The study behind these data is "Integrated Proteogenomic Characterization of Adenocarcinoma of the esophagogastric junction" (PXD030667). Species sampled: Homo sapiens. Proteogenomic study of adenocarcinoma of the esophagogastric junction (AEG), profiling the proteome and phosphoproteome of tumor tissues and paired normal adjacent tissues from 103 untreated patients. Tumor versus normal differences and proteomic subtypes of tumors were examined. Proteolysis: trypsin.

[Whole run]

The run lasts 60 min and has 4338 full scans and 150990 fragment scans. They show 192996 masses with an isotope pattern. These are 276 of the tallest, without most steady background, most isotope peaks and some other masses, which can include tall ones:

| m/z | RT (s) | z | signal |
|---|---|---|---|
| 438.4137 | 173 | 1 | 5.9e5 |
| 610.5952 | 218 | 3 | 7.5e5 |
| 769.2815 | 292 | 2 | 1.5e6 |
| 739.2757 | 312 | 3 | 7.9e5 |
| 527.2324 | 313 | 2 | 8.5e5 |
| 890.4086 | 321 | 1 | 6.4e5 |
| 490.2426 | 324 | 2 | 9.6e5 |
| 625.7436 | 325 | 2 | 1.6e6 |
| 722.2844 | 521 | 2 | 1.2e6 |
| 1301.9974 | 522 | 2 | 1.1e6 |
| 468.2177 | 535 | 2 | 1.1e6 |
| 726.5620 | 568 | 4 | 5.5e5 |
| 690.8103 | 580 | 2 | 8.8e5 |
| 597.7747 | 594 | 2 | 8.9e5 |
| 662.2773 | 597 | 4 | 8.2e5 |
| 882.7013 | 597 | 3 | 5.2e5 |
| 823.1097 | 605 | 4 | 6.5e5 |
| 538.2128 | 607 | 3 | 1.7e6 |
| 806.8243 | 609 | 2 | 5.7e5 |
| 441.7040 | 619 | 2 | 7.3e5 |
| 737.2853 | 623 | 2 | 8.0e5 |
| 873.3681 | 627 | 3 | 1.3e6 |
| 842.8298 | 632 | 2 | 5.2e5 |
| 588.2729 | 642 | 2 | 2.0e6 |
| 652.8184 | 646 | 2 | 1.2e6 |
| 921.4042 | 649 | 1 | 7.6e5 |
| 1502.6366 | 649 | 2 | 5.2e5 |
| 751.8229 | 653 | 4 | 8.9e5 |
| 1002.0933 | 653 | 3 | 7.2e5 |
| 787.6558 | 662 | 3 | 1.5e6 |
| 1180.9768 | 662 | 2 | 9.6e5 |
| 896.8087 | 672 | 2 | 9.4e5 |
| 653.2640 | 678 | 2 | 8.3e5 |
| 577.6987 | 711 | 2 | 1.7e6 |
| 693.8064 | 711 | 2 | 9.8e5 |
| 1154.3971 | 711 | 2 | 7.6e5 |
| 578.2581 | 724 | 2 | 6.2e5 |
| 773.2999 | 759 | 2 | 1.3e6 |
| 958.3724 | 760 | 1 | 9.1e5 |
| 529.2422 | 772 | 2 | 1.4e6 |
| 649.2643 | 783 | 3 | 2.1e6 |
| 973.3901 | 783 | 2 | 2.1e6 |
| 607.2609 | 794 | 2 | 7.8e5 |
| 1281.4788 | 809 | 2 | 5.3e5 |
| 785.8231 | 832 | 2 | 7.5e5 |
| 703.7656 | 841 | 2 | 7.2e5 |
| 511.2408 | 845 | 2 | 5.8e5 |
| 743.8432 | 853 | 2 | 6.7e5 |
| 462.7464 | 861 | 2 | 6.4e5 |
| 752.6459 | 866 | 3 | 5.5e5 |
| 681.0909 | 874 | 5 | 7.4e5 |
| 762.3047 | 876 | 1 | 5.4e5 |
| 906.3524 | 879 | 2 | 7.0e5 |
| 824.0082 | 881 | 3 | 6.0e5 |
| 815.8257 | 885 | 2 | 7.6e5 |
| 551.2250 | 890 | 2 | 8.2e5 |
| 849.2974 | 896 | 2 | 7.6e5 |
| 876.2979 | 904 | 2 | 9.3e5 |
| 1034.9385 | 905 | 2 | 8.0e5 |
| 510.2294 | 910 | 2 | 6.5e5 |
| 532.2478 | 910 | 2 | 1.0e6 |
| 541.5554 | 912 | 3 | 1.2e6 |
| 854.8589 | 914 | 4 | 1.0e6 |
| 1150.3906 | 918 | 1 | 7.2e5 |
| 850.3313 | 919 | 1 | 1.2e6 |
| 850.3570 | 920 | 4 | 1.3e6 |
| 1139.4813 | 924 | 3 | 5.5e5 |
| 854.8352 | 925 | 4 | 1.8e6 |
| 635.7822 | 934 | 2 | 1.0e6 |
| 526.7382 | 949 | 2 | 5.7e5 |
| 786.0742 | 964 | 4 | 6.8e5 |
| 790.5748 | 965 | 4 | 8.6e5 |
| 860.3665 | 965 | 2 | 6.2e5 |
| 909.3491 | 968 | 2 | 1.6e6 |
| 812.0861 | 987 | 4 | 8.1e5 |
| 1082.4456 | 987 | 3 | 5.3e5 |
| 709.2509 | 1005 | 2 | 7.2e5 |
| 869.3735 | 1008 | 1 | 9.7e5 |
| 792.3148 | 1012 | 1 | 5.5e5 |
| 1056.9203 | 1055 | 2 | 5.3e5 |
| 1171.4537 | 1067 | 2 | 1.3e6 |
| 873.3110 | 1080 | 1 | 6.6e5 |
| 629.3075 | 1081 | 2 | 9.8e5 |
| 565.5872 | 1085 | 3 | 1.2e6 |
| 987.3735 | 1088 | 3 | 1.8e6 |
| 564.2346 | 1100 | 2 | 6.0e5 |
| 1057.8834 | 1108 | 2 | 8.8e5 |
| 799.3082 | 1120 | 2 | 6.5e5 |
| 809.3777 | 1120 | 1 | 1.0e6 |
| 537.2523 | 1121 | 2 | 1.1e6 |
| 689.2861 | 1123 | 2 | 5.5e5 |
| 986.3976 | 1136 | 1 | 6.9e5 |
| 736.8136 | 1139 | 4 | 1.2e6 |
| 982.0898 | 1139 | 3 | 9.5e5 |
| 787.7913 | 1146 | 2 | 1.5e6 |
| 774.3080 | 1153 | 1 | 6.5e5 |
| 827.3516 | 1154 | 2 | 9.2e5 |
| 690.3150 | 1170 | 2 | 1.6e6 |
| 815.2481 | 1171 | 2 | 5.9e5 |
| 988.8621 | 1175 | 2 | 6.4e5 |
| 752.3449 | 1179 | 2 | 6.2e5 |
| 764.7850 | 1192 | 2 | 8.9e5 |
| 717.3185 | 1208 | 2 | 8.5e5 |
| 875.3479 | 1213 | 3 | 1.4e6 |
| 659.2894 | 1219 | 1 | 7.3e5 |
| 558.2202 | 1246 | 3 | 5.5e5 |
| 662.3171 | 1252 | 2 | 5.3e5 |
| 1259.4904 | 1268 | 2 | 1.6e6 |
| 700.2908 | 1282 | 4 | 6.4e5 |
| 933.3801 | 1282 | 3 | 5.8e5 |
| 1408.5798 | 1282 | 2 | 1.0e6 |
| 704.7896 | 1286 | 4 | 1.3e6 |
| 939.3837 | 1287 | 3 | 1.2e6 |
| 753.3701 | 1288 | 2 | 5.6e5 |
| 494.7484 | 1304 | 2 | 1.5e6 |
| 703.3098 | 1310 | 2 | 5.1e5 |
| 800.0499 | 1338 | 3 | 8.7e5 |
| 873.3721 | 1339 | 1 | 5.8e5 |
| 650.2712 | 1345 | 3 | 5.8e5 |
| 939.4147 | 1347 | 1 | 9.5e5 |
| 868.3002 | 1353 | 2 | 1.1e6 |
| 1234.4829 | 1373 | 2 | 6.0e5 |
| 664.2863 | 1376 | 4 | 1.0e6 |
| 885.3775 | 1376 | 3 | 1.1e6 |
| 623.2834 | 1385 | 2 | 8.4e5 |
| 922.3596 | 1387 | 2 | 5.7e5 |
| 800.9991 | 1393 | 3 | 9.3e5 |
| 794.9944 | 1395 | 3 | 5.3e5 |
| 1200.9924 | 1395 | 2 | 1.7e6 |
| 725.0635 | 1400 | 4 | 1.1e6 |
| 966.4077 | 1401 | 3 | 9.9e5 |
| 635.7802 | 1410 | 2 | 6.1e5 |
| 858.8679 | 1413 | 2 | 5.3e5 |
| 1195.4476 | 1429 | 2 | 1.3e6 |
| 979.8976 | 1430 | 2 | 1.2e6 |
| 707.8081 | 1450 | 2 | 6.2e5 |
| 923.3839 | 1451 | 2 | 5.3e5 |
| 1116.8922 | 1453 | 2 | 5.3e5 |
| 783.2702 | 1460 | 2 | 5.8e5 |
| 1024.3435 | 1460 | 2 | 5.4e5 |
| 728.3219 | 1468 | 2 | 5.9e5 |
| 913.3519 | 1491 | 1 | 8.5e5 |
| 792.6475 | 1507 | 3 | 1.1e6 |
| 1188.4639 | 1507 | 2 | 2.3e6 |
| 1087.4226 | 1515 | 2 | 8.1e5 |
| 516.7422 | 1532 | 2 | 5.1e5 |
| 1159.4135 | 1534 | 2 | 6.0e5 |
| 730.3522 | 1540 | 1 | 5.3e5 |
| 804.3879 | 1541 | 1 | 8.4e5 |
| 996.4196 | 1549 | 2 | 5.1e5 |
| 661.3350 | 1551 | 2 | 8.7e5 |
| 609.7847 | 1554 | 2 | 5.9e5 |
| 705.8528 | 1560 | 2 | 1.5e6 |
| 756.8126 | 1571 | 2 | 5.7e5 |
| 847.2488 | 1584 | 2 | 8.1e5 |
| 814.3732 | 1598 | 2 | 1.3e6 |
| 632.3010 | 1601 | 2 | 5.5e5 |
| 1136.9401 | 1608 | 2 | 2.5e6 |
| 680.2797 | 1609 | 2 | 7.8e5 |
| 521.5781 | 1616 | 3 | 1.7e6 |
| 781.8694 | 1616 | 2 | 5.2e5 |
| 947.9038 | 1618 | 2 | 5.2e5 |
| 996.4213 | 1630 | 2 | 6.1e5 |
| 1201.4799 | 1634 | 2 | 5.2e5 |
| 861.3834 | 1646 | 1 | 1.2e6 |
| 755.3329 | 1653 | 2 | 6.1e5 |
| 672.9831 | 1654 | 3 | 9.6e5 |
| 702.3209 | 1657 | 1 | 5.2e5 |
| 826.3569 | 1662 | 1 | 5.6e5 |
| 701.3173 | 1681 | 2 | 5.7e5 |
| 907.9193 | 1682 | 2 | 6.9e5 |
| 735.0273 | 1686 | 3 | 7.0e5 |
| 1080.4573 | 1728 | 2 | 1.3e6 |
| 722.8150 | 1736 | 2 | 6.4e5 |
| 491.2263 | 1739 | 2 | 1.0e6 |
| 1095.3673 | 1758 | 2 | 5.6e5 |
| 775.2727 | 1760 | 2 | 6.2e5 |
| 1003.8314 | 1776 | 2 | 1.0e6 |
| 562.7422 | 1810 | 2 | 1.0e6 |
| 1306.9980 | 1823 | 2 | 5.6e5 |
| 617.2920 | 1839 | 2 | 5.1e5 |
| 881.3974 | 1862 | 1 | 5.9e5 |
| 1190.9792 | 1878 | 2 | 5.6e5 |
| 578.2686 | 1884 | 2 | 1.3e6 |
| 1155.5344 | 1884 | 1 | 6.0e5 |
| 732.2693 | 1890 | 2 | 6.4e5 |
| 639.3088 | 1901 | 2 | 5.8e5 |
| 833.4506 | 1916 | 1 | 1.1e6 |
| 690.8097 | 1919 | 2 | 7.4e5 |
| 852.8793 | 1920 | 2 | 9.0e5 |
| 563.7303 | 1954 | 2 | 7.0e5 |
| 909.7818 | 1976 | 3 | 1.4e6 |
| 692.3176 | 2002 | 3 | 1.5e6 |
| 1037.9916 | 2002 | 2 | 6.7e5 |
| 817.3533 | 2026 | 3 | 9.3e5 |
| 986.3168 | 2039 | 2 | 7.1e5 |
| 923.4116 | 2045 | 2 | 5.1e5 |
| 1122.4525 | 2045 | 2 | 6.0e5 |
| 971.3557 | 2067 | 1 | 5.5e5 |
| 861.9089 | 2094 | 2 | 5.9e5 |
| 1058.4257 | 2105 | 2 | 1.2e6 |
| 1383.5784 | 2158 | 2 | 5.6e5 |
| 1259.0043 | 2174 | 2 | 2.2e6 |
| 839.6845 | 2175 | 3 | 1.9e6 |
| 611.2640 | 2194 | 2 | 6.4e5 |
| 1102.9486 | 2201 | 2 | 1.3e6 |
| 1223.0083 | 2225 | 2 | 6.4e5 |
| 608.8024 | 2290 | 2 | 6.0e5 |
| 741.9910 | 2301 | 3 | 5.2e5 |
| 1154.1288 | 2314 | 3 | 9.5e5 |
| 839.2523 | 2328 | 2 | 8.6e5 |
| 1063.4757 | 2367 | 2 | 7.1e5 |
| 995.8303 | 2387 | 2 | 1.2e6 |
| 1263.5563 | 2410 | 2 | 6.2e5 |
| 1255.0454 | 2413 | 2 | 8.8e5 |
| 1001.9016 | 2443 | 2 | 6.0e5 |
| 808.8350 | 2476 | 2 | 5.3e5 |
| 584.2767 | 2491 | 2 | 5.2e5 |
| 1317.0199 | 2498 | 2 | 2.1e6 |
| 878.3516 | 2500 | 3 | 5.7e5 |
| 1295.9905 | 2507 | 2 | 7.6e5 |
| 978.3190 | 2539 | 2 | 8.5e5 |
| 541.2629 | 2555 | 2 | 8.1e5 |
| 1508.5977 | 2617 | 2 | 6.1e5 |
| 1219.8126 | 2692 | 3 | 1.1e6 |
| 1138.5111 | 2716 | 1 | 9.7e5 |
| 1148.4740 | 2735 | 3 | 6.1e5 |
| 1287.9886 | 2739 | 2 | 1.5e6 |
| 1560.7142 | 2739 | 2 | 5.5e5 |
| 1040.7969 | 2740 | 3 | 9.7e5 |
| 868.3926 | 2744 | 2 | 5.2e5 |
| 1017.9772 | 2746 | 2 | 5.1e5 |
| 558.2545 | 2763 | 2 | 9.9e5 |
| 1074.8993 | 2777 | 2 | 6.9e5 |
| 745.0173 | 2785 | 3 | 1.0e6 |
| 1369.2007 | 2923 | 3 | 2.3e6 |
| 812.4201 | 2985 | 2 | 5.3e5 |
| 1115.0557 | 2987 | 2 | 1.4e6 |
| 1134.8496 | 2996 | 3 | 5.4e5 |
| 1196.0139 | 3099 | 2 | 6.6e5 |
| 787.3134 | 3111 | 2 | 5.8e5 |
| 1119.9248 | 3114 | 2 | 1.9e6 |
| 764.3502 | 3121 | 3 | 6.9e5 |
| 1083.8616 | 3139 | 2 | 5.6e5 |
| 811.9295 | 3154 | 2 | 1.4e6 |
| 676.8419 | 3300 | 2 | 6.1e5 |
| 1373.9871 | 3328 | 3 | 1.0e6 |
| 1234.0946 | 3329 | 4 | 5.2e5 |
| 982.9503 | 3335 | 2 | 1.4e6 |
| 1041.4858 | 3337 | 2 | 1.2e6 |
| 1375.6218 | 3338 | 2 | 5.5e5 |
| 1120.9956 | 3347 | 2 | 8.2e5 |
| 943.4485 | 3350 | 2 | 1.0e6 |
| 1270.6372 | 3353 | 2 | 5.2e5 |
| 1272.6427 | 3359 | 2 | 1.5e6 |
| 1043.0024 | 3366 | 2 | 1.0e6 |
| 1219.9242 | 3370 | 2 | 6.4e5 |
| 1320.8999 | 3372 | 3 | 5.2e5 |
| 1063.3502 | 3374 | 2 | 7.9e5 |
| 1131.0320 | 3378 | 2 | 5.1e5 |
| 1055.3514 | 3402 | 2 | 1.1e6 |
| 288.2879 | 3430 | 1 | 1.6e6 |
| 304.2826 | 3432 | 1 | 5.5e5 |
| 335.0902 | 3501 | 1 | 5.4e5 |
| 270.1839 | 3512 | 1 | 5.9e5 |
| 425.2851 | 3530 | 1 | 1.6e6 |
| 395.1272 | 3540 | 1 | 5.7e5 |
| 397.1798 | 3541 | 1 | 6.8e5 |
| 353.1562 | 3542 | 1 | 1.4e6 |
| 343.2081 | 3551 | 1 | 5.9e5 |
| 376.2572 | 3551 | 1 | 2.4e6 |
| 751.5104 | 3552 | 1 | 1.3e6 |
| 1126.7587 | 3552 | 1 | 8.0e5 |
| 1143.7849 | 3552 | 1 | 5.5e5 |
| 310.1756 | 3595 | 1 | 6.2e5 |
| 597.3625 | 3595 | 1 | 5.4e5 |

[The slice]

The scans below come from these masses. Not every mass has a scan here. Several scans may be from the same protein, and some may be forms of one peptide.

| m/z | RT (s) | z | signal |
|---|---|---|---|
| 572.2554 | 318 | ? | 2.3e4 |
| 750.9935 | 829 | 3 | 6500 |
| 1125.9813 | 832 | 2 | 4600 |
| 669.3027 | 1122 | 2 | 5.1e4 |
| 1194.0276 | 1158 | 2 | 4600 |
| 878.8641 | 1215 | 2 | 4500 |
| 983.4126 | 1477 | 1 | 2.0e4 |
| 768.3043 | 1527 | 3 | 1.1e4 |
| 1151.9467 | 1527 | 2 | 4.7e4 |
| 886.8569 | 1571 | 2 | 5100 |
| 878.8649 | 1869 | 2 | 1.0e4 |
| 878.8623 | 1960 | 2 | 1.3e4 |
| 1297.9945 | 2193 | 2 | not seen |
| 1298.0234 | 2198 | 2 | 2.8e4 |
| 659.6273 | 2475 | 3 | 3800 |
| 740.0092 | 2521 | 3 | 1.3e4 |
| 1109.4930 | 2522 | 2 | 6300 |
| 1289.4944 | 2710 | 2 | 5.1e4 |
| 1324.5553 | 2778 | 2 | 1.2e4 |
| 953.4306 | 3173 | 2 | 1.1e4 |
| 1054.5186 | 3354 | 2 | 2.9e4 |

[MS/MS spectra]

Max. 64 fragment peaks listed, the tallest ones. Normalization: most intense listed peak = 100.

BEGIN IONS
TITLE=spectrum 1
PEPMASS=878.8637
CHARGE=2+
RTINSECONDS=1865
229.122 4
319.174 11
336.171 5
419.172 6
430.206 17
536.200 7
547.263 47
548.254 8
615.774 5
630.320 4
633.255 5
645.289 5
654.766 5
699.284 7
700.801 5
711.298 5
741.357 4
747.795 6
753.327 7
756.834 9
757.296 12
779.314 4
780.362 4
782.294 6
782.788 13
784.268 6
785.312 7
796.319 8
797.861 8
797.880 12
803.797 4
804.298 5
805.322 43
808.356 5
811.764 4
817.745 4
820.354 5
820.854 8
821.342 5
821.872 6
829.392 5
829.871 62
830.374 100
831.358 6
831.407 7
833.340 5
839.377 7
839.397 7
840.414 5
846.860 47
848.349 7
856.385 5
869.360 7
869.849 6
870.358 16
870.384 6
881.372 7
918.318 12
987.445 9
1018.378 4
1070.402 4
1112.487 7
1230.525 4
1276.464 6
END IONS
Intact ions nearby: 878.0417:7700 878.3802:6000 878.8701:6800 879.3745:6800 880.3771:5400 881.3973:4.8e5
Interpretation: FPQGPPSQM(+15.99)GS(+79.97)PMGSR (confidence 0.90)
Peak labels: 319.174 y3 | 430.206 b4 | 547.263 y5 | 747.795 y14-H2O(2+) | 796.319 y15-H2O(2+) | 805.322 y15(2+) | 829.871 precursor-H3PO4(2+) | 830.374 precursor-H3PO4(2+) isotope | 839.397 b8 | 846.860 precursor-CH4SO(2+) | 869.849 precursor-H2O(2+) | 918.318 y8 | 1112.487 b11-H3PO4

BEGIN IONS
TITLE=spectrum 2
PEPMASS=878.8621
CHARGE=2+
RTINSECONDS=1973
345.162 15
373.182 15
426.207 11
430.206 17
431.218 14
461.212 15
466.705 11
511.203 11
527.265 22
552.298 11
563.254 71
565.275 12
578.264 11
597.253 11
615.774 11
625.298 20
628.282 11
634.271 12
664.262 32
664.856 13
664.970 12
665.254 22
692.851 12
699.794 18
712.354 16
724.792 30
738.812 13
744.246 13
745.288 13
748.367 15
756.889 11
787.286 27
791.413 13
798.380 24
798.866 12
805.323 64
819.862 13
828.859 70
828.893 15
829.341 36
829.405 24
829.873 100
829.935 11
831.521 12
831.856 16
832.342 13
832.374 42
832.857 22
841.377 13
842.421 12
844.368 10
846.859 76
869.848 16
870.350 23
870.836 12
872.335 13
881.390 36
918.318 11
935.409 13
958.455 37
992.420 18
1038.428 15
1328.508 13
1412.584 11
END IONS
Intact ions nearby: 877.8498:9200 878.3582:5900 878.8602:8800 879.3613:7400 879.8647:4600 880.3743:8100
Same precursor as scan 1, but 2 min later. A modification may sit on another residue here, which would move the fragments between the two sites. Shared peaks include that scan's b4, y8 and y15(2+).
Interpretation: FPQGPPSQMGS(+79.97)PM(+15.99)GSR (confidence 0.90)
Peak labels: 373.182 b3 | 430.206 b4 | 527.265 b5 | 563.254 y5 | 664.262 y12(2+) | 787.286 y7 | 805.323 y15(2+) | 829.873 precursor-H3PO4(2+) | 846.859 precursor-CH4SO(2+) | 869.848 precursor-H2O(2+) | 870.350 precursor-NH3(2+) | 918.318 y8

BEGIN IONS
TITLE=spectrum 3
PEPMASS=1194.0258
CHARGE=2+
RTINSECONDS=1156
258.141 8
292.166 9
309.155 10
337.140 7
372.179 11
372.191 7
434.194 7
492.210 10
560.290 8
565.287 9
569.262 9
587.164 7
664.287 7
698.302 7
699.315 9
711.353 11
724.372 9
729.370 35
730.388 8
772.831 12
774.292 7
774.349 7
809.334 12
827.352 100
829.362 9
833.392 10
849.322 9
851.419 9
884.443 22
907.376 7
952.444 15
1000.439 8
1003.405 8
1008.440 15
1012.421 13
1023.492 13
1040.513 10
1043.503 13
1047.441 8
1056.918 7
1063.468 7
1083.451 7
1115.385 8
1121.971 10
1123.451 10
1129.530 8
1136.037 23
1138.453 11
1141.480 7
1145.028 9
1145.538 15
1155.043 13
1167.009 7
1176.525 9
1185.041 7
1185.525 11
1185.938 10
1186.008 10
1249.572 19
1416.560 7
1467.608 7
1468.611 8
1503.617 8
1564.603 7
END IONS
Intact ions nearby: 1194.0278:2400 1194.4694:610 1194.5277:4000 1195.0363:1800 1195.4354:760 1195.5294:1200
Interpretation: NEKPTQSVSS(+79.97)PEATSGSTGSVEK (confidence 0.70); or NEKPTQSVS(+79.97)SPEATSGSTGSVEK (confidence 0.15)
Positional isomers that this scan does not fully resolve.
Peak labels, taking the likeliest candidate: 258.141 y2-H2O | 372.191 b3 | 833.392 y9-H2O | 851.419 y9 | 884.443 b8 | 952.444 y10 | 1008.440 y20(2+) | 1023.492 y11 | 1040.513 b10-H3PO4 | 1047.441 b21-H2O(2+) | 1063.468 y21-H2O(2+) | 1145.028 precursor-H3PO4(2+) | 1145.538 precursor-H3PO4(2+) isotope | 1185.041 precursor-H2O(2+) | 1185.525 precursor-NH3(2+) | 1249.572 y13 | 1503.617 y15

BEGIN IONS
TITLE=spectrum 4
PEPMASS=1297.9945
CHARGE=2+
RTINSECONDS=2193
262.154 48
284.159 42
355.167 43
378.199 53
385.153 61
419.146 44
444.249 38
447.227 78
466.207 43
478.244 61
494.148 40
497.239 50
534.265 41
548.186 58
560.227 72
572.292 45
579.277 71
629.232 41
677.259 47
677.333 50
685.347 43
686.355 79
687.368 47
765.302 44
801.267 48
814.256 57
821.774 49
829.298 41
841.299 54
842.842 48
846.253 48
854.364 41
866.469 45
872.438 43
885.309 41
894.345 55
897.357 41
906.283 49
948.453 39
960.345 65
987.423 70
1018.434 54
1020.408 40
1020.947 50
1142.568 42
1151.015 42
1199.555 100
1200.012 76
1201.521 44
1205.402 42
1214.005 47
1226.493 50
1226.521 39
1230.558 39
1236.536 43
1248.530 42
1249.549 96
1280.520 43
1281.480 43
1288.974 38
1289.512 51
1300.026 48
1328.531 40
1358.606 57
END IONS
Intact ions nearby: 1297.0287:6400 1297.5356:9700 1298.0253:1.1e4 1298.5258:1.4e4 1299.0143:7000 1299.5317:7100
Interpretation: QC(+57.02)LEDSDAGASNEYDSS(+79.97)PAAWNK (confidence 0.45); or QC(+57.02)LEDSDAGASNEYDS(+79.97)SPAAWNK (confidence 0.10)
Positional isomers that this scan does not fully resolve.
Peak labels, taking the likeliest candidate: 385.153 b3-NH3 | 447.227 y3 | 572.292 y5-NH3 | 629.232 b5-NH3 | 686.355 y6 | 1249.549 y11-H3PO4 | 1288.974 precursor-H2O(2+) | 1289.512 precursor-NH3(2+)

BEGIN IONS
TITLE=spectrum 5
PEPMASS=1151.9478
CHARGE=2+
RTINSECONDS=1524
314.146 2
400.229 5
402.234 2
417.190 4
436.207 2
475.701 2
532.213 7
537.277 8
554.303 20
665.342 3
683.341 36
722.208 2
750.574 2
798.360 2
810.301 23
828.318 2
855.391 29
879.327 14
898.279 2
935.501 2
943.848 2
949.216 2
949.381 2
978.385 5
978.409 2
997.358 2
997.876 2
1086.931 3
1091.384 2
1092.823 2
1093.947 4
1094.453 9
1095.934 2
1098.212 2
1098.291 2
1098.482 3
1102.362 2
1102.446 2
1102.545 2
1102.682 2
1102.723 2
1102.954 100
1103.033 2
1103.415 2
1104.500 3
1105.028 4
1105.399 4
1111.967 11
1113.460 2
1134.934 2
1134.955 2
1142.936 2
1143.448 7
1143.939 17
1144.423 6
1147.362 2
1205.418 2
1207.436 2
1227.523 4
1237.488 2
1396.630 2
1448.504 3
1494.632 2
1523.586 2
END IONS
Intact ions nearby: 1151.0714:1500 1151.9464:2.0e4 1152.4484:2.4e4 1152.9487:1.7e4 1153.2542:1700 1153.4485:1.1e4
Interpretation: MREDYDS(+79.97)VEQDGDEPGPQR (confidence 0.99)
Peak labels: 400.229 y3 | 417.190 b3 | 532.213 b4 | 537.277 y5-NH3 | 554.303 y5 | 665.342 y6-H2O | 683.341 y6 | 798.360 y7 | 810.301 b6 | 855.391 y8 | 879.327 b7-H3PO4 | 943.848 y16(2+) | 978.409 b8-H3PO4 | 1098.482 y10 | 1102.954 precursor-H3PO4(2+) | 1142.936 precursor-H2O(2+) | 1143.448 precursor-NH3(2+) | 1205.418 b9 | 1227.523 y11 | 1448.504 b11

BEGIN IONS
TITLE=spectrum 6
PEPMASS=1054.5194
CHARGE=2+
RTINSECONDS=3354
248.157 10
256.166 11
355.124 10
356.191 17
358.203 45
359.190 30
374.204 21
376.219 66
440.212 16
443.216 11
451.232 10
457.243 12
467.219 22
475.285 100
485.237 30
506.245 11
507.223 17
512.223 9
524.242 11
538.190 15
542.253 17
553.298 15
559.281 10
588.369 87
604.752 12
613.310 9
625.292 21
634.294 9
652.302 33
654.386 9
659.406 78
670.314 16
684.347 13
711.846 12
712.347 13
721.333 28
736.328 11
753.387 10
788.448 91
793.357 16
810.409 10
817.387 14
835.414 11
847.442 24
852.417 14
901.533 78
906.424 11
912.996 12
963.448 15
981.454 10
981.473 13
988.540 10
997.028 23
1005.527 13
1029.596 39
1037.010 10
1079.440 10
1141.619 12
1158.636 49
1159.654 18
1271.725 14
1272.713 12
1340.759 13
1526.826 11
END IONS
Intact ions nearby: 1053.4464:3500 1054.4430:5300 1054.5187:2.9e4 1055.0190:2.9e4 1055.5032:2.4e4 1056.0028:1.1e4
Interpretation: EGLGQGQS(+79.97)LEQLEALVQTK (confidence 0.99)
Peak labels: 248.157 y2 | 356.191 int. GLGQ | 358.203 y3-H2O | 359.190 y3-NH3 | 376.219 y3 | 467.219 b5-H2O | 475.285 y4 | 485.237 b5 | 524.242 b6-H2O | 538.190 int. QS(+79.97)LE | 542.253 b6 | 588.369 y5 | 652.302 b7-H2O | 659.406 y6 | 670.314 b7 | 788.448 y7 | 852.417 b9-H3PO4 | 901.533 y8 | 981.473 b10-H3PO4 | 1005.527 precursor-H3PO4(2+) | 1029.596 y9 | 1079.440 b10 | 1141.619 y10-NH3 | 1158.636 y10 | 1271.725 y11

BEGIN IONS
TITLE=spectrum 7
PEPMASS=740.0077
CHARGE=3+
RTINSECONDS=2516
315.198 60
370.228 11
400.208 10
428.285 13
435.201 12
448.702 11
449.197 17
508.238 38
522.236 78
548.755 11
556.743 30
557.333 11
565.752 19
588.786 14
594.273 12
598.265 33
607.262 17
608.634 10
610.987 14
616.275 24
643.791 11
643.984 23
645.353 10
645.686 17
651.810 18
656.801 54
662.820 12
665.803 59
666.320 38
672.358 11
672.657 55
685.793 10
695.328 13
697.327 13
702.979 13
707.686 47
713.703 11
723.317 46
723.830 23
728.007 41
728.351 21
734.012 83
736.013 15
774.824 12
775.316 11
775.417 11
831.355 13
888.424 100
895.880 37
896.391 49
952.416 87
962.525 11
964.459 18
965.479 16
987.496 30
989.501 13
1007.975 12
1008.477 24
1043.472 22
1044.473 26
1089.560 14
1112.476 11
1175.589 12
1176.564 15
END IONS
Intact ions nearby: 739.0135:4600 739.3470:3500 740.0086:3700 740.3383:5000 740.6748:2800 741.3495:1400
Interpretation: RRSDS(+79.97)TLFSTVDTDEIPAK (confidence 0.55); or RRS(+79.97)DSTLFSTVDTDEIPAK (confidence 0.25); or RRSDST(+79.97)LFSTVDTDEIPAK (confidence 0.15)
Positional isomers that this scan does not fully resolve.
Peak labels, taking the likeliest candidate: 315.198 y3 | 428.285 y4 | 448.702 b7(2+) | 522.236 b8(2+) | 556.743 b9-H2O(2+) | 557.333 y5 | 565.752 b9(2+) | 607.262 b10-H2O(2+) | 616.275 b10(2+) | 656.801 b11-H2O(2+) | 665.803 b11(2+) | 672.358 y6 | 723.317 b12(2+) | 734.012 precursor-H2O(3+) | 831.355 b14(2+) | 888.424 y8 | 895.880 b15(2+) | 896.391 b7 | 952.416 b16(2+) | 987.496 y9 | 1043.472 b8 | 1044.473 b8 isotope | 1112.476 b9-H2O | 1175.589 y11

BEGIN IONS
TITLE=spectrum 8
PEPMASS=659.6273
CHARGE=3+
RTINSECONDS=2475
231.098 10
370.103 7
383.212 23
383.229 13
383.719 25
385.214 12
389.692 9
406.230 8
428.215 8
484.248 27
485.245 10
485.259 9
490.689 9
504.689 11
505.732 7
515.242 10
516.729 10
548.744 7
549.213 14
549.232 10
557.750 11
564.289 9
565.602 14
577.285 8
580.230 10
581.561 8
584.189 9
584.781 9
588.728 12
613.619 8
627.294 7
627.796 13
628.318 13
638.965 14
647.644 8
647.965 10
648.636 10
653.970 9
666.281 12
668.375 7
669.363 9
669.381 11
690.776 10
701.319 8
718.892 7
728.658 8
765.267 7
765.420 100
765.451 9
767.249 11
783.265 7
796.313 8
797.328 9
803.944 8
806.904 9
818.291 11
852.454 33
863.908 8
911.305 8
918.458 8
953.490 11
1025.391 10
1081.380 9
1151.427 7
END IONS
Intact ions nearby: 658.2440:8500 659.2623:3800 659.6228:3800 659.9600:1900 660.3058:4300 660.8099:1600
Interpretation: EKS(+79.97)QDGGELTSPALGLASH (confidence 0.90)
Peak labels: 383.212 y8(2+) | 484.248 y5 | 557.750 b11-H3PO4(2+) | 653.970 precursor-NH3(3+) | 668.375 y7 | 690.776 b13(2+) | 765.420 y8 | 852.454 y9 | 911.305 b8 | 953.490 y10

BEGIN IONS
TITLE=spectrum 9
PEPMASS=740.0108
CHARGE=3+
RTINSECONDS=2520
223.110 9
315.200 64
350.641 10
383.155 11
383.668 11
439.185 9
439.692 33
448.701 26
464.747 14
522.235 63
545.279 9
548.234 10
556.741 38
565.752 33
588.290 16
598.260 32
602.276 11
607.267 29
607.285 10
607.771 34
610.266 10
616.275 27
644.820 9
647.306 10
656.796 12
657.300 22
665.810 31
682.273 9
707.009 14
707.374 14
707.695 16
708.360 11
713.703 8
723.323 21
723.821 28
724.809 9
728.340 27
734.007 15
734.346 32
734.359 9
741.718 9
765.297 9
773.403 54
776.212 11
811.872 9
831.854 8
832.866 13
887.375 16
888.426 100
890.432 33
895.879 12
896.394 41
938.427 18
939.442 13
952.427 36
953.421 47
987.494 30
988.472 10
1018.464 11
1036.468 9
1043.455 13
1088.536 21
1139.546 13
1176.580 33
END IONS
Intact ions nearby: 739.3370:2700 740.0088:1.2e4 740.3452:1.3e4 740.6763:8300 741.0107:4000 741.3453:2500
Interpretation: RRS(+79.97)DSTLFSTVDTDEIPAK (confidence 0.50); or RRSDS(+79.97)TLFSTVDTDEIPAK (confidence 0.40); or RRSDST(+79.97)LFSTVDTDEIPAK (confidence 0.05)
Positional isomers that this scan does not fully resolve.
Peak labels, taking the likeliest candidate: 315.200 y3 | 383.155 b6-H2O(2+) | 439.692 b7-H2O(2+) | 448.701 b7(2+) | 522.235 b8(2+) | 556.741 b9-H2O(2+) | 565.752 b9(2+) | 588.290 y11(2+) | 607.267 b10-H2O(2+) | 607.771 b10-H2O(2+) isotope | 616.275 b10(2+) | 656.796 b11-H2O(2+) | 657.300 b11-NH3(2+) | 665.810 b11(2+) | 682.273 b5 | 723.323 b12(2+) | 723.821 b12(2+) isotope | 734.007 precursor-H2O(3+) | 734.346 precursor-NH3(3+) | 765.297 b6-H2O | 773.403 y7 | 887.375 b15-NH3(2+) | 888.426 y8 | 895.879 b15(2+) | 896.394 b7 | 952.427 b16(2+) | 953.421 y17(2+) | 987.494 y9 | 1036.468 b18(2+) | 1043.455 b8 | 1088.536 y10

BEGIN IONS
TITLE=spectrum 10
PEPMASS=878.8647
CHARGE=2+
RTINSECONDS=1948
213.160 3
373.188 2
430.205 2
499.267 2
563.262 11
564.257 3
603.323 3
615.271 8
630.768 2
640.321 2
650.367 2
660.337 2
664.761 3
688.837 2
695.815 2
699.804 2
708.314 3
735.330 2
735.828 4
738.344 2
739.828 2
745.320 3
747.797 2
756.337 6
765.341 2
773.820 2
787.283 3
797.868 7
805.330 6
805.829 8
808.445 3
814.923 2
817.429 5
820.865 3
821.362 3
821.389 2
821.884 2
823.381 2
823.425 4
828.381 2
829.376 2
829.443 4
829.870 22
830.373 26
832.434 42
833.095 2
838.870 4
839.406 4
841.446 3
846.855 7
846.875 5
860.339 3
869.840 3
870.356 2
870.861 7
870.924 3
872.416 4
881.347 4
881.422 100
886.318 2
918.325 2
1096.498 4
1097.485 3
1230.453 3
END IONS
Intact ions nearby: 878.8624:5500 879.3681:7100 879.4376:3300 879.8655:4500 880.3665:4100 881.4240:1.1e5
The same precursor as scan 1. A modification may sit on another residue here, which would move the fragments between the two sites. Shared peaks include scan 1's b4, b8, y8 and y15(2+).
Interpretation: FPQGPPSQMGS(+79.97)PM(+15.99)GSR (confidence 0.90)
Peak labels: 373.188 b3 | 430.205 b4 | 499.267 y5-CH4SO | 563.262 y5 | 615.271 y12-H3PO4(2+) | 747.797 y14-H2O(2+) | 756.337 y15-H3PO4(2+) | 787.283 y7 | 805.330 y15(2+) | 805.829 y15(2+) isotope | 821.389 b8-H2O | 829.870 precursor-H3PO4(2+) | 830.373 precursor-H3PO4(2+) isotope | 839.406 b8 | 870.356 precursor-NH3(2+) | 918.325 y8 | 1096.498 b11-H3PO4

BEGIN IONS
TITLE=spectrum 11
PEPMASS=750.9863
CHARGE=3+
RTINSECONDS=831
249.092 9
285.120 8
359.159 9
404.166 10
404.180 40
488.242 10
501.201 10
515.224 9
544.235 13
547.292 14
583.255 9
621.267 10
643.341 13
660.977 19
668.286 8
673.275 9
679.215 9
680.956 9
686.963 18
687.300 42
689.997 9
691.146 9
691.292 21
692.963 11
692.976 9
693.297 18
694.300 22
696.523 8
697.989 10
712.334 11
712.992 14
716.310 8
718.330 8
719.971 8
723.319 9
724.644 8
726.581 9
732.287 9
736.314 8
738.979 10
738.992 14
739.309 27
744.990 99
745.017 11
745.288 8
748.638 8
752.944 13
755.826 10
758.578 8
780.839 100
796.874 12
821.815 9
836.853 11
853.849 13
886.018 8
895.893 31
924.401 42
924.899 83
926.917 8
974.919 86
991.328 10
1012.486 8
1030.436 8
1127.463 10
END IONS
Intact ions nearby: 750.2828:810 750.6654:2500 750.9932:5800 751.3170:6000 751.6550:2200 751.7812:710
Interpretation: SSQTGTEPGAAHTSS(+79.97)PQPSTSR (confidence 0.70); or SSQTGTEPGAAHTS(+79.97)SPQPSTSR (confidence 0.15)
Positional isomers that this scan does not fully resolve.
Peak labels, taking the likeliest candidate: 285.120 b3-H2O | 404.180 b4 | 544.235 b6-H2O | 547.292 y5 | 668.286 y12(2+) | 673.275 b7-H2O | 691.292 b7 | 692.976 y20(3+) | 718.330 precursor-H3PO4(3+) | 723.319 y14-H2O(2+) | 744.990 precursor-H2O(3+) | 780.839 y15(2+) | 836.853 y16-NH3(2+) | 895.893 y17(2+) | 924.401 y18(2+) | 924.899 y18(2+) isotope | 974.919 y19(2+) | 1030.436 b21-NH3(2+) | 1127.463 y10

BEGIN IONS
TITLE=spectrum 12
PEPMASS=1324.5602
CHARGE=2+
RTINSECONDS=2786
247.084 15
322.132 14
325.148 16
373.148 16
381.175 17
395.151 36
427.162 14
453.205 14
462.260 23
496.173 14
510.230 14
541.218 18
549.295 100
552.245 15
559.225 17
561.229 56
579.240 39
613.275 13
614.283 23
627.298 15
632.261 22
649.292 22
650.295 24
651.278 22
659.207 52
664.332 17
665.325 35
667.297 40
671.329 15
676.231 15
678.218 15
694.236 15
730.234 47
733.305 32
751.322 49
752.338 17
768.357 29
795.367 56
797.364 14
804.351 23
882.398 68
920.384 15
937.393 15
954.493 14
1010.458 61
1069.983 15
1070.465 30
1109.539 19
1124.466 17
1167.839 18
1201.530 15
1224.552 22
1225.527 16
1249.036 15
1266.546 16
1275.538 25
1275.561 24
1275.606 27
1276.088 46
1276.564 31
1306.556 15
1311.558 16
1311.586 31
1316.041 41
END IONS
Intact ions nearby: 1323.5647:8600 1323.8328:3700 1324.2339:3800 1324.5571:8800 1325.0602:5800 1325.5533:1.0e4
Interpretation: QVDS(+79.97)PSATADADVSDVQSMDSSLSR (confidence 0.90); or QVDSPS(+79.97)ATADADVSDVQSMDSSLSR (confidence 0.05)
Positional isomers that this scan does not fully resolve.
Peak labels, taking the likeliest candidate: 325.148 b3-H2O | 462.260 y4 | 549.295 y5 | 664.332 y6 | 667.297 b7-H3PO4 | 676.231 b6-H2O | 694.236 b6 | 768.357 b8-H3PO4 | 795.367 y7 | 882.398 y8 | 1010.458 y9 | 1069.983 y21(2+) | 1109.539 y10 | 1224.552 y11 | 1275.561 precursor-H3PO4(2+) | 1311.586 y12 | 1316.041 precursor-NH3(2+)

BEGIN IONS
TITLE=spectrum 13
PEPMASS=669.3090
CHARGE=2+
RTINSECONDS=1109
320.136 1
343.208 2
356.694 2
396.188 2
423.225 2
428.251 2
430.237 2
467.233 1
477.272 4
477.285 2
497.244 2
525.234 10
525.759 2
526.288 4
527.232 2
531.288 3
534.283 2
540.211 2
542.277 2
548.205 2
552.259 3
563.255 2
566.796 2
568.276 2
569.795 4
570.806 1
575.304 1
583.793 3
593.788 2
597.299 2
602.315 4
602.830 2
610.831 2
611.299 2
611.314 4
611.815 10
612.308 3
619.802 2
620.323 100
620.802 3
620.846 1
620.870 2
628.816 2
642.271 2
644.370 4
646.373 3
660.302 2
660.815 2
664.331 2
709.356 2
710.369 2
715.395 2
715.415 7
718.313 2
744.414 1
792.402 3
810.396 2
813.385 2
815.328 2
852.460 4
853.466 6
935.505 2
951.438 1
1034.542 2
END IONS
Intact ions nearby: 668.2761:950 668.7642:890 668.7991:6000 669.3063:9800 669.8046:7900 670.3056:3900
Interpretation: TSAQHALTSVS(+79.97)R (confidence 0.60); or TSAQHALTS(+79.97)VSR (confidence 0.35)
Positional isomers that this scan does not fully resolve.
Peak labels, taking the likeliest candidate: 343.208 y3-H3PO4 | 430.237 y4-H3PO4 | 497.244 a5 | 525.234 b5 | 526.288 y10-H3PO4(2+) | 531.288 y5-H3PO4 | 569.795 y11-H3PO4(2+) | 620.323 precursor-H3PO4(2+) | 644.370 y6-H3PO4 | 660.302 precursor-H2O(2+) | 709.356 b7 | 715.415 y7-H3PO4 | 792.402 b8-H2O | 810.396 b8 | 813.385 y7 | 852.460 y8-H3PO4

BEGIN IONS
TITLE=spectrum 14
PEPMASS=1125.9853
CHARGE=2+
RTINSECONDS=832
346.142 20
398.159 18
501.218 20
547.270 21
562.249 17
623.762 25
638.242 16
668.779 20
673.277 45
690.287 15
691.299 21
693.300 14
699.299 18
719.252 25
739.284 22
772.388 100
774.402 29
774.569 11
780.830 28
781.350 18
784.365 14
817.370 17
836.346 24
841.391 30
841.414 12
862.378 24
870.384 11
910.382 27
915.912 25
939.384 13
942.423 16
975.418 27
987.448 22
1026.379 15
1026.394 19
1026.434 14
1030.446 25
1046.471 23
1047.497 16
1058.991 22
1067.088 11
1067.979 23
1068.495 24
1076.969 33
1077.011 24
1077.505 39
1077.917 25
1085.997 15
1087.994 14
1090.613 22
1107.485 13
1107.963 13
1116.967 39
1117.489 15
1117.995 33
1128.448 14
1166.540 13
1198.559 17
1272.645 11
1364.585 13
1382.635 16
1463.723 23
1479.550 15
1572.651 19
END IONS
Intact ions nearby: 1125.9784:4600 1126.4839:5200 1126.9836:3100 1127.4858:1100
Interpretation: SSQTGTEPGAAHTSS(+79.97)PQPSTSR (confidence 0.40); or SSQTGTEPGAAHTS(+79.97)SPQPSTSR (confidence 0.05)
Positional isomers that this scan does not fully resolve.
Peak labels, taking the likeliest candidate: 562.249 b6 | 623.762 y11-H2O(2+) | 673.277 b7-H2O | 691.299 b7 | 772.388 y7 | 780.830 y15(2+) | 836.346 y16-H2O(2+) | 841.414 y8-H3PO4 | 939.384 y8 | 987.448 b11 | 1026.434 y9 | 1030.446 y20-NH3(2+) | 1077.011 precursor-H3PO4(2+) | 1077.505 precursor-H3PO4(2+) isotope | 1107.485 b12-NH3 | 1116.967 precursor-H2O(2+) | 1117.489 precursor-NH3(2+) | 1117.995 precursor-NH3(2+) isotope | 1166.540 y11-H3PO4 | 1479.550 b15

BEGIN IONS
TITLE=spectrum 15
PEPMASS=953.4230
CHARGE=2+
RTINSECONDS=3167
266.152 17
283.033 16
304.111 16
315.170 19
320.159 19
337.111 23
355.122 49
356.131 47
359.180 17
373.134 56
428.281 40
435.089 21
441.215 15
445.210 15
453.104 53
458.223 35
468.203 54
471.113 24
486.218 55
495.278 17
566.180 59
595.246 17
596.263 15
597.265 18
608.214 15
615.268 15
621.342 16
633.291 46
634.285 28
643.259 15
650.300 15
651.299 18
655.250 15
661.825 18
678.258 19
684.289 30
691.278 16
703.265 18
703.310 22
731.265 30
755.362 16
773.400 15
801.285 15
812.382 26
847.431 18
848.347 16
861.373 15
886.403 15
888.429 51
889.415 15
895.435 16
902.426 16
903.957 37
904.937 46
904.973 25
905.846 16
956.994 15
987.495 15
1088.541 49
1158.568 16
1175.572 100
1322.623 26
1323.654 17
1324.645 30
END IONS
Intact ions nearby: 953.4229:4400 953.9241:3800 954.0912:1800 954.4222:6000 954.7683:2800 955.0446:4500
Interpretation: S(+79.97)DSTLFSTVDTDEIPAK (confidence 0.65); or SDS(+79.97)TLFSTVDTDEIPAK (confidence 0.25); or SDST(+79.97)LFSTVDTDEIPAK (confidence 0.05)
Positional isomers that this scan does not fully resolve.
Peak labels, taking the likeliest candidate: 283.033 b2 | 304.111 int. DST | 373.134 b4-H3PO4 | 428.281 y4 | 453.104 b4-H2O | 471.113 b4 | 486.218 b5-H3PO4 | 566.180 b5-H2O | 633.291 b6-H3PO4 | 661.825 y12(2+) | 703.265 a6 | 731.265 b6 | 773.400 y7 | 888.429 y8 | 987.495 y9 | 1088.541 y10 | 1175.572 y11 | 1322.623 y12

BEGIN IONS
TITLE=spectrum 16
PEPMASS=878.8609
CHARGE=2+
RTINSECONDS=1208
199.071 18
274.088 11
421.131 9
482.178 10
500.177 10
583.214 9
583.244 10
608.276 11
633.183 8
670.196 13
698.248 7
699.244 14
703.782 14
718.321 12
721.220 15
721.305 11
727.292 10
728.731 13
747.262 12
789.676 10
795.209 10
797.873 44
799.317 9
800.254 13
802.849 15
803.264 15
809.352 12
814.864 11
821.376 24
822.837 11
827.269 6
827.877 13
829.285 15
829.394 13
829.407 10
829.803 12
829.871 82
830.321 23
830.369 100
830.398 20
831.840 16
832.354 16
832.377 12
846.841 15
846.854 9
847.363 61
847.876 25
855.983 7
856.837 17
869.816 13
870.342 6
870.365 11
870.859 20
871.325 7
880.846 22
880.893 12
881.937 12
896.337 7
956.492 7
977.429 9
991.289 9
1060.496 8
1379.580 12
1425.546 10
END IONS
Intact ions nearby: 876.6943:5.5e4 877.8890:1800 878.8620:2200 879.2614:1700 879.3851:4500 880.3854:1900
Interpretation: S(+79.97)RASTDVEM(+15.99)TSSAYR (confidence 0.40); or SRAS(+79.97)TDVEM(+15.99)TSSAYR (confidence 0.15)
Positional isomers that this scan does not fully resolve.
Peak labels, taking the likeliest candidate: 482.178 b4 | 583.214 b5 | 698.248 b6 | 829.871 precursor-H3PO4(2+) | 830.369 precursor-H3PO4(2+) isotope | 870.342 precursor-NH3(2+)

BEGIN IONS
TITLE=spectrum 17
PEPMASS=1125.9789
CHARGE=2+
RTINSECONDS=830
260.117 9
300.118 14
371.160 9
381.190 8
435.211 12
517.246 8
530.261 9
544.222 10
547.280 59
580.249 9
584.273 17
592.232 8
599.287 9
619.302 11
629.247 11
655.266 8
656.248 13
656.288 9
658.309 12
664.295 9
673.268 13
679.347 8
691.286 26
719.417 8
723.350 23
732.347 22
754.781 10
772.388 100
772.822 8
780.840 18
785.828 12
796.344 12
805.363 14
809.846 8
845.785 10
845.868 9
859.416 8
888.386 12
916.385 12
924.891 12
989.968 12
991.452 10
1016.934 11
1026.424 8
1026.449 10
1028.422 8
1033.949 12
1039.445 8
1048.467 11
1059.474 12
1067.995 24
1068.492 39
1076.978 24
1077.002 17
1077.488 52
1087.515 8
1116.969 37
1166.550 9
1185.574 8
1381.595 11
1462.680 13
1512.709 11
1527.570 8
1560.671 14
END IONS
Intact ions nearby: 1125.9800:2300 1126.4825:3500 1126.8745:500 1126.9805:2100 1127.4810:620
Interpretation: SSQTGTEPGAAHTS(+79.97)SPQPSTSR (confidence 0.55); or SSQTGTEPGAAHTSS(+79.97)PQPSTSR (confidence 0.20); or SSQTGTEPGAAHT(+79.97)SSPQPSTSR (confidence 0.10)
Positional isomers that this scan does not fully resolve.
Peak labels, taking the likeliest candidate: 530.261 y5-NH3 | 547.280 y5 | 619.302 y12-H3PO4(2+) | 658.309 y6-NH3 | 673.268 b7-H2O | 691.286 b7 | 772.388 y7 | 780.840 y15(2+) | 859.416 y8 | 916.385 b10 | 989.968 y20-H3PO4(2+) | 1026.424 y9 | 1077.002 precursor-H3PO4(2+) | 1116.969 precursor-H2O(2+) | 1166.550 y11-H3PO4 | 1381.595 b15-H3PO4 | 1462.680 y15-H3PO4 | 1560.671 y15

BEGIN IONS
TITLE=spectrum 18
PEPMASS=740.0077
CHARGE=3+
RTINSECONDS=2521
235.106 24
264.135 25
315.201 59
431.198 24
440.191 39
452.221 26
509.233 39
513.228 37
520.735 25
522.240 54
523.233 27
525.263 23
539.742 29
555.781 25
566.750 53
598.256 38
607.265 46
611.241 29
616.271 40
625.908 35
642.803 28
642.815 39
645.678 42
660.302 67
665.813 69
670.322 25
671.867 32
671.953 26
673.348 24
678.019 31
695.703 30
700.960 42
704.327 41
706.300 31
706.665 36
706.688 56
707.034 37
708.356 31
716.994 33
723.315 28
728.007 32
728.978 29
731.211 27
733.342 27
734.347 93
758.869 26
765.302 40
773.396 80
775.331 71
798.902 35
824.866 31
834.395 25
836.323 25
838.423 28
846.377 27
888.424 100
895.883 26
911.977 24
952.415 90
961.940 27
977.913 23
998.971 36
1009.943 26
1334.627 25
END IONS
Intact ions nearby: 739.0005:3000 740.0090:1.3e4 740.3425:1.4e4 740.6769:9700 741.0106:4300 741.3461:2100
Interpretation: RRSDS(+79.97)TLFSTVDTDEIPAK (confidence 0.25); or RRS(+79.97)DSTLFSTVDTDEIPAK (confidence 0.25); or RRSDST(+79.97)LFSTVDTDEIPAK (confidence 0.20); or RRSDSTLFS(+79.97)TVDTDEIPAK (confidence 0.15)
Positional isomers that this scan does not fully resolve.
Peak labels, taking the likeliest candidate: 315.201 y3 | 440.191 b7-NH3(2+) | 513.228 b8-H2O(2+) | 522.240 b8(2+) | 607.265 b10-H2O(2+) | 616.271 b10(2+) | 665.813 b11(2+) | 723.315 b12(2+) | 734.347 precursor-NH3(3+) | 765.302 b6-H2O | 773.396 y7 | 888.424 y8 | 895.883 b15(2+) | 952.415 b16(2+)

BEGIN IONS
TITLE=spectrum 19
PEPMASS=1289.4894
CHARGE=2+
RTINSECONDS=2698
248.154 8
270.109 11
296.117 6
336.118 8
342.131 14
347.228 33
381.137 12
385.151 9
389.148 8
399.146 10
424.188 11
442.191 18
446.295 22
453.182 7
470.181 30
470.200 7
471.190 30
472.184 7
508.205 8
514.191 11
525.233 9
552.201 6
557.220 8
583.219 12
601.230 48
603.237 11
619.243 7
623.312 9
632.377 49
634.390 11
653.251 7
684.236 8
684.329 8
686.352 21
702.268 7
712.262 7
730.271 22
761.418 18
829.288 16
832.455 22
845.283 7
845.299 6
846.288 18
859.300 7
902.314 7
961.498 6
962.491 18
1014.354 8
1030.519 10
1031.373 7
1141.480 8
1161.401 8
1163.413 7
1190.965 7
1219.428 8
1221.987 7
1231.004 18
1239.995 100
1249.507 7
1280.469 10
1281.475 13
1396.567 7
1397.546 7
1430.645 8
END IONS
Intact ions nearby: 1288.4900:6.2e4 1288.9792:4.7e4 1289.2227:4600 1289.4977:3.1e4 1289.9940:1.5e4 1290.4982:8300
Interpretation: (-17.03)-QC(+57.02)LEDSDAGASNEYDSS(+79.97)PAAWNK (confidence 0.35); or (-17.03)-QC(+57.02)LEDSDAGASNEYDS(+79.97)SPAAWNK (confidence 0.10); or (-17.03)-QC(+57.02)LEDSDAGASNEY(+79.97)DSSPAAWNK (confidence 0.05)
Positional isomers that this scan does not fully resolve.
Peak labels, taking the likeliest candidate: 385.151 b3 | 514.191 b4 | 686.352 y6 | 902.314 b8 | 1280.469 precursor-H2O(2+)

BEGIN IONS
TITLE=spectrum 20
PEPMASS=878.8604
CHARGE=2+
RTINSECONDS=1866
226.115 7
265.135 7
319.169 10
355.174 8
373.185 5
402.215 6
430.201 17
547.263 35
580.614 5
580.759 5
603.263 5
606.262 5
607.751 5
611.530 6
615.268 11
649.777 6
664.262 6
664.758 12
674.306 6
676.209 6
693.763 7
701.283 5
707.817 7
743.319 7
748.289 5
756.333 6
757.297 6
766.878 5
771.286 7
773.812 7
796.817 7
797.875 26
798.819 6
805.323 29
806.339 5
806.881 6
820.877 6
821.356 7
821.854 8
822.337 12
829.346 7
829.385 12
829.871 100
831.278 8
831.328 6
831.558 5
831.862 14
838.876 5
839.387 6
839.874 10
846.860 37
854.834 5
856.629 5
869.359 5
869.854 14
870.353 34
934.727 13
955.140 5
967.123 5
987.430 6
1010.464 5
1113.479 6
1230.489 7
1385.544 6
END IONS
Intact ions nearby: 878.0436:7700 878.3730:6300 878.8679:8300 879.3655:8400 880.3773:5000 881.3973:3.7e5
The same precursor as scan 2, but 2 min earlier. A modification may sit on another residue here, which would move the fragments between the two sites. Shared peaks include scan 2's b3, b4, y12(2+) and y15(2+).
Interpretation: FPQGPPSQM(+15.99)GS(+79.97)PMGSR (confidence 0.85)
Peak labels: 226.115 int. PQ | 319.169 y3 | 355.174 b3-H2O | 373.185 b3 | 430.201 b4 | 547.263 y5 | 615.268 y12-H3PO4(2+) | 664.262 y12(2+) | 707.817 y14-H3PO4(2+) | 748.289 y14-NH3(2+) | 756.333 y15-H3PO4(2+) | 771.286 y7 | 796.817 y15-NH3(2+) | 805.323 y15(2+) | 829.871 precursor-H3PO4(2+) | 839.387 b8 | 846.860 precursor-CH4SO(2+) | 869.854 precursor-H2O(2+) | 870.353 precursor-NH3(2+)

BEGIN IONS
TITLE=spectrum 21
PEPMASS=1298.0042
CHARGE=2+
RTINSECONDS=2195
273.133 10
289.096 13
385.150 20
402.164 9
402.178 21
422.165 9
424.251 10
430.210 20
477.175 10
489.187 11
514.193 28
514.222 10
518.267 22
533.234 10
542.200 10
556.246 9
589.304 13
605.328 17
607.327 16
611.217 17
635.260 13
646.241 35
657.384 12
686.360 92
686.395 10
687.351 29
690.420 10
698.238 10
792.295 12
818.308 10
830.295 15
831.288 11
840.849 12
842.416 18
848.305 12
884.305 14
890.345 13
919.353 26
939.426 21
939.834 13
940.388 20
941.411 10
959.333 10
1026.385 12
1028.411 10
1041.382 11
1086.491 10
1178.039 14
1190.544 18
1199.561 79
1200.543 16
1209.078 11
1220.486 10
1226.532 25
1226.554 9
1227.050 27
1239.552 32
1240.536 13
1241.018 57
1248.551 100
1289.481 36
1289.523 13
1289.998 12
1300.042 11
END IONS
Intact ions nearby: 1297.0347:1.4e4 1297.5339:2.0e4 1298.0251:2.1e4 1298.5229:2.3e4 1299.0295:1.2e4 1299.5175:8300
Interpretation: QC(+57.02)LEDSDAGASNEYDSS(+79.97)PAAWNK (confidence 0.75); or QC(+57.02)LEDSDAGASNEYDS(+79.97)SPAAWNK (confidence 0.15)
Positional isomers that this scan does not fully resolve.
Peak labels, taking the likeliest candidate: 289.096 b2 | 385.150 b3-NH3 | 402.178 b3 | 430.210 y3-NH3 | 514.193 b4-NH3 | 518.267 y4 | 589.304 y5 | 646.241 b5 | 686.360 y6 | 830.295 b7-H2O | 831.288 b7-NH3 | 842.416 y8-H3PO4 | 848.305 b7 | 919.353 b8 | 940.388 y8 | 959.333 b9-NH3 | 1289.481 precursor-NH3(2+)

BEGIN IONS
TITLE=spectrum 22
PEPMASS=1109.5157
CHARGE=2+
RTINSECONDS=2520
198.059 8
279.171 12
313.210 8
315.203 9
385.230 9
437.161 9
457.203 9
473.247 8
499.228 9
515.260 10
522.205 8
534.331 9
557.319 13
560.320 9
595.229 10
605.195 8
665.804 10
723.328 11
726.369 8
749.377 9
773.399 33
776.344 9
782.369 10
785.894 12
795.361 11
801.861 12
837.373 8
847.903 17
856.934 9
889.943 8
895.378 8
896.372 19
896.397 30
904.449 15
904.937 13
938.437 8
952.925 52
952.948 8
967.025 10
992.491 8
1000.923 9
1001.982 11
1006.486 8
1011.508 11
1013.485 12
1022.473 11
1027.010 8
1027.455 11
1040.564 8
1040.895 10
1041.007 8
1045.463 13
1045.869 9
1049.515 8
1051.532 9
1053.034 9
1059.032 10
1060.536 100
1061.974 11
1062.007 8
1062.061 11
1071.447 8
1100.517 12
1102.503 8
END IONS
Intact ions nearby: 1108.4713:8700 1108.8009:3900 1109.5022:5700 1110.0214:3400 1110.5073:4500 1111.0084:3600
Interpretation: RRSDS(+79.97)TLFSTVDTDEIPAK (confidence 0.40); or RRS(+79.97)DSTLFSTVDTDEIPAK (confidence 0.35); or RRSDST(+79.97)LFSTVDTDEIPAK (confidence 0.10)
Positional isomers that this scan does not fully resolve.
Peak labels, taking the likeliest candidate: 313.210 b2 | 315.203 y3 | 515.260 b4 | 557.319 y5 | 665.804 b11(2+) | 723.328 b12(2+) | 773.399 y7 | 782.369 b14-H3PO4(2+) | 896.397 b7 | 904.449 y17-H3PO4(2+) | 1022.473 y18-H2O(2+) | 1027.455 b18-H2O(2+) | 1060.536 precursor-H3PO4(2+) | 1100.517 precursor-H2O(2+)

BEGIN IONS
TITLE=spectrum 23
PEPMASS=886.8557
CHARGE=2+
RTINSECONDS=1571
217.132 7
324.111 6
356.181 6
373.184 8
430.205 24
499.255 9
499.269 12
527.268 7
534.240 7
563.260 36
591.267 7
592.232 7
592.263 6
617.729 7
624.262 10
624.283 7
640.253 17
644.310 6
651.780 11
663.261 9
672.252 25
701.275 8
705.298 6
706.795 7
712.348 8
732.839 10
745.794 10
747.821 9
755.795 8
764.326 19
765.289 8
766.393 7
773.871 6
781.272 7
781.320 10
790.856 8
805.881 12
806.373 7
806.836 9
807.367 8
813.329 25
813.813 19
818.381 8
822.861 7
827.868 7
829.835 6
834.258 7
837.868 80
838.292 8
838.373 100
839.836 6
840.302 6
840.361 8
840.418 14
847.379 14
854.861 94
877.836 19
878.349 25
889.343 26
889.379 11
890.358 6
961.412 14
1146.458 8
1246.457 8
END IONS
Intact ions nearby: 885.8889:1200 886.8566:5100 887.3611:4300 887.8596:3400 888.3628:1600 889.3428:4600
Against scan 10, the neutral mass is about 15.98 Da heavier. The peaks in common include that scan's b3, b4 and y5. Shifted by that mass, divided by the ion's charge: that scan's y15(2+) to 813.329.
Interpretation: FPQGPPSQM(+15.99)GS(+79.97)PM(+15.99)GSR (confidence 0.80); or FPQGPPS(+79.97)QM(+15.99)GSPM(+15.99)GSR (confidence 0.05)
Positional isomers that this scan does not fully resolve.
Peak labels, taking the likeliest candidate: 217.132 a2 | 373.184 b3 | 430.205 b4 | 499.269 a5 | 527.268 b5 | 563.260 y5 | 651.780 y13-H3PO4(2+) | 663.261 y12-H2O(2+) | 672.252 y12(2+) | 755.795 y14-H2O(2+) | 764.326 y15-H3PO4(2+) | 781.320 y15-CH4SO(2+) | 813.329 y15(2+) | 837.868 precursor-H3PO4(2+) | 838.373 precursor-H3PO4(2+) isotope | 854.861 precursor-CH4SO(2+) | 878.349 precursor-NH3(2+) | 1146.458 b11-CH4SO | 1246.457 y11

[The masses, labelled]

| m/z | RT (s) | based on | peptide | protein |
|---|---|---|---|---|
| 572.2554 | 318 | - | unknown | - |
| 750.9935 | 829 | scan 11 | SSQTGTEPGAAHTSS(+79.97)PQPSTSR (site uncertain) | AMBRA1 |
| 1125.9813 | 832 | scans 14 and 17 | SSQTGTEPGAAHTS(+79.97)SPQPSTSR (site uncertain) | AMBRA1 |
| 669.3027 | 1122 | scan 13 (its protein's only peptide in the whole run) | TSAQHALTSVS(+79.97)R (site uncertain) | CXCR4 (rests on one peptide) |
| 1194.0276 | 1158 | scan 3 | NEKPTQSVSS(+79.97)PEATSGSTGSVEK (site uncertain) | NSD3 |
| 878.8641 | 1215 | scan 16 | S(+79.97)RASTDVEM(+15.99)TSSAYR (only a guess) | NSD3, if the peptide is right |
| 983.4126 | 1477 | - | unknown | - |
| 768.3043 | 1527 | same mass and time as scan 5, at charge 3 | MREDYDS(+79.97)VEQDGDEPGPQR | RBM8A |
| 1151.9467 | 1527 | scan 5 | MREDYDS(+79.97)VEQDGDEPGPQR | RBM8A |
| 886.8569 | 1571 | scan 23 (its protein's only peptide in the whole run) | FPQGPPSQM(+15.99)GS(+79.97)PM(+15.99)GSR (site uncertain) | PSPC1 (rests on one peptide) |
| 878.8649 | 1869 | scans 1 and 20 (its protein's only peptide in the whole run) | FPQGPPSQM(+15.99)GS(+79.97)PMGSR | PSPC1 (rests on one peptide) |
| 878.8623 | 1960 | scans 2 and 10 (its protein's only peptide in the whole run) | FPQGPPSQMGS(+79.97)PM(+15.99)GSR | PSPC1 (rests on one peptide) |
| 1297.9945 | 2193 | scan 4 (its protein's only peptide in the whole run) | QC(+57.02)LEDSDAGASNEYDSS(+79.97)PAAWNK (only a guess) | RECQL, if the peptide is right (rests on one peptide) |
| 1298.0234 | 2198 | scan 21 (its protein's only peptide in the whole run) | QC(+57.02)LEDSDAGASNEYDSS(+79.97)PAAWNK (site uncertain) | RECQL (rests on one peptide) |
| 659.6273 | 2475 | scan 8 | EKS(+79.97)QDGGELTSPALGLASH | HOMER3 |
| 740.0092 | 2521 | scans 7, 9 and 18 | RRSDS(+79.97)TLFSTVDTDEIPAK (site uncertain) | SENP2 |
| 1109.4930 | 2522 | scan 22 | RRSDS(+79.97)TLFSTVDTDEIPAK (site uncertain) | SENP2 |
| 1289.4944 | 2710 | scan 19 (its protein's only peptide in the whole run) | (-17.03)-QC(+57.02)LEDSDAGASNEYDSS(+79.97)PAAWNK (only a guess) | RECQL, if the peptide is right (rests on one peptide) |
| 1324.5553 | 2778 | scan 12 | QVDS(+79.97)PSATADADVSDVQSMDSSLSR (site uncertain) | NSD3 |
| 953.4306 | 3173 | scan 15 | S(+79.97)DSTLFSTVDTDEIPAK (site uncertain) | SENP2 |
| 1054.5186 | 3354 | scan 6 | EGLGQGQS(+79.97)LEQLEALVQTK | HOMER3 |

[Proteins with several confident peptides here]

- Scans 3 and 12: 2 peptides of Histone-lysine N-methyltransferase NSD3 (NSD3, Q9BZ95). These scans cover residues 552-574 and 668-692 of its 1437 residues. Scan 16 may belong here too.
- Scans 6 and 8: 2 peptides of Homer protein homolog 3 (HOMER3, Q9NSC5). These scans cover residues 118-136 and 249-267 of its 361 residues.
- Scans 7, 9, 15, 18 and 22: 2 peptides of Sentrin-specific protease 2 (SENP2, Q9HC62). These scans cover residues 30-48 of its 589 residues.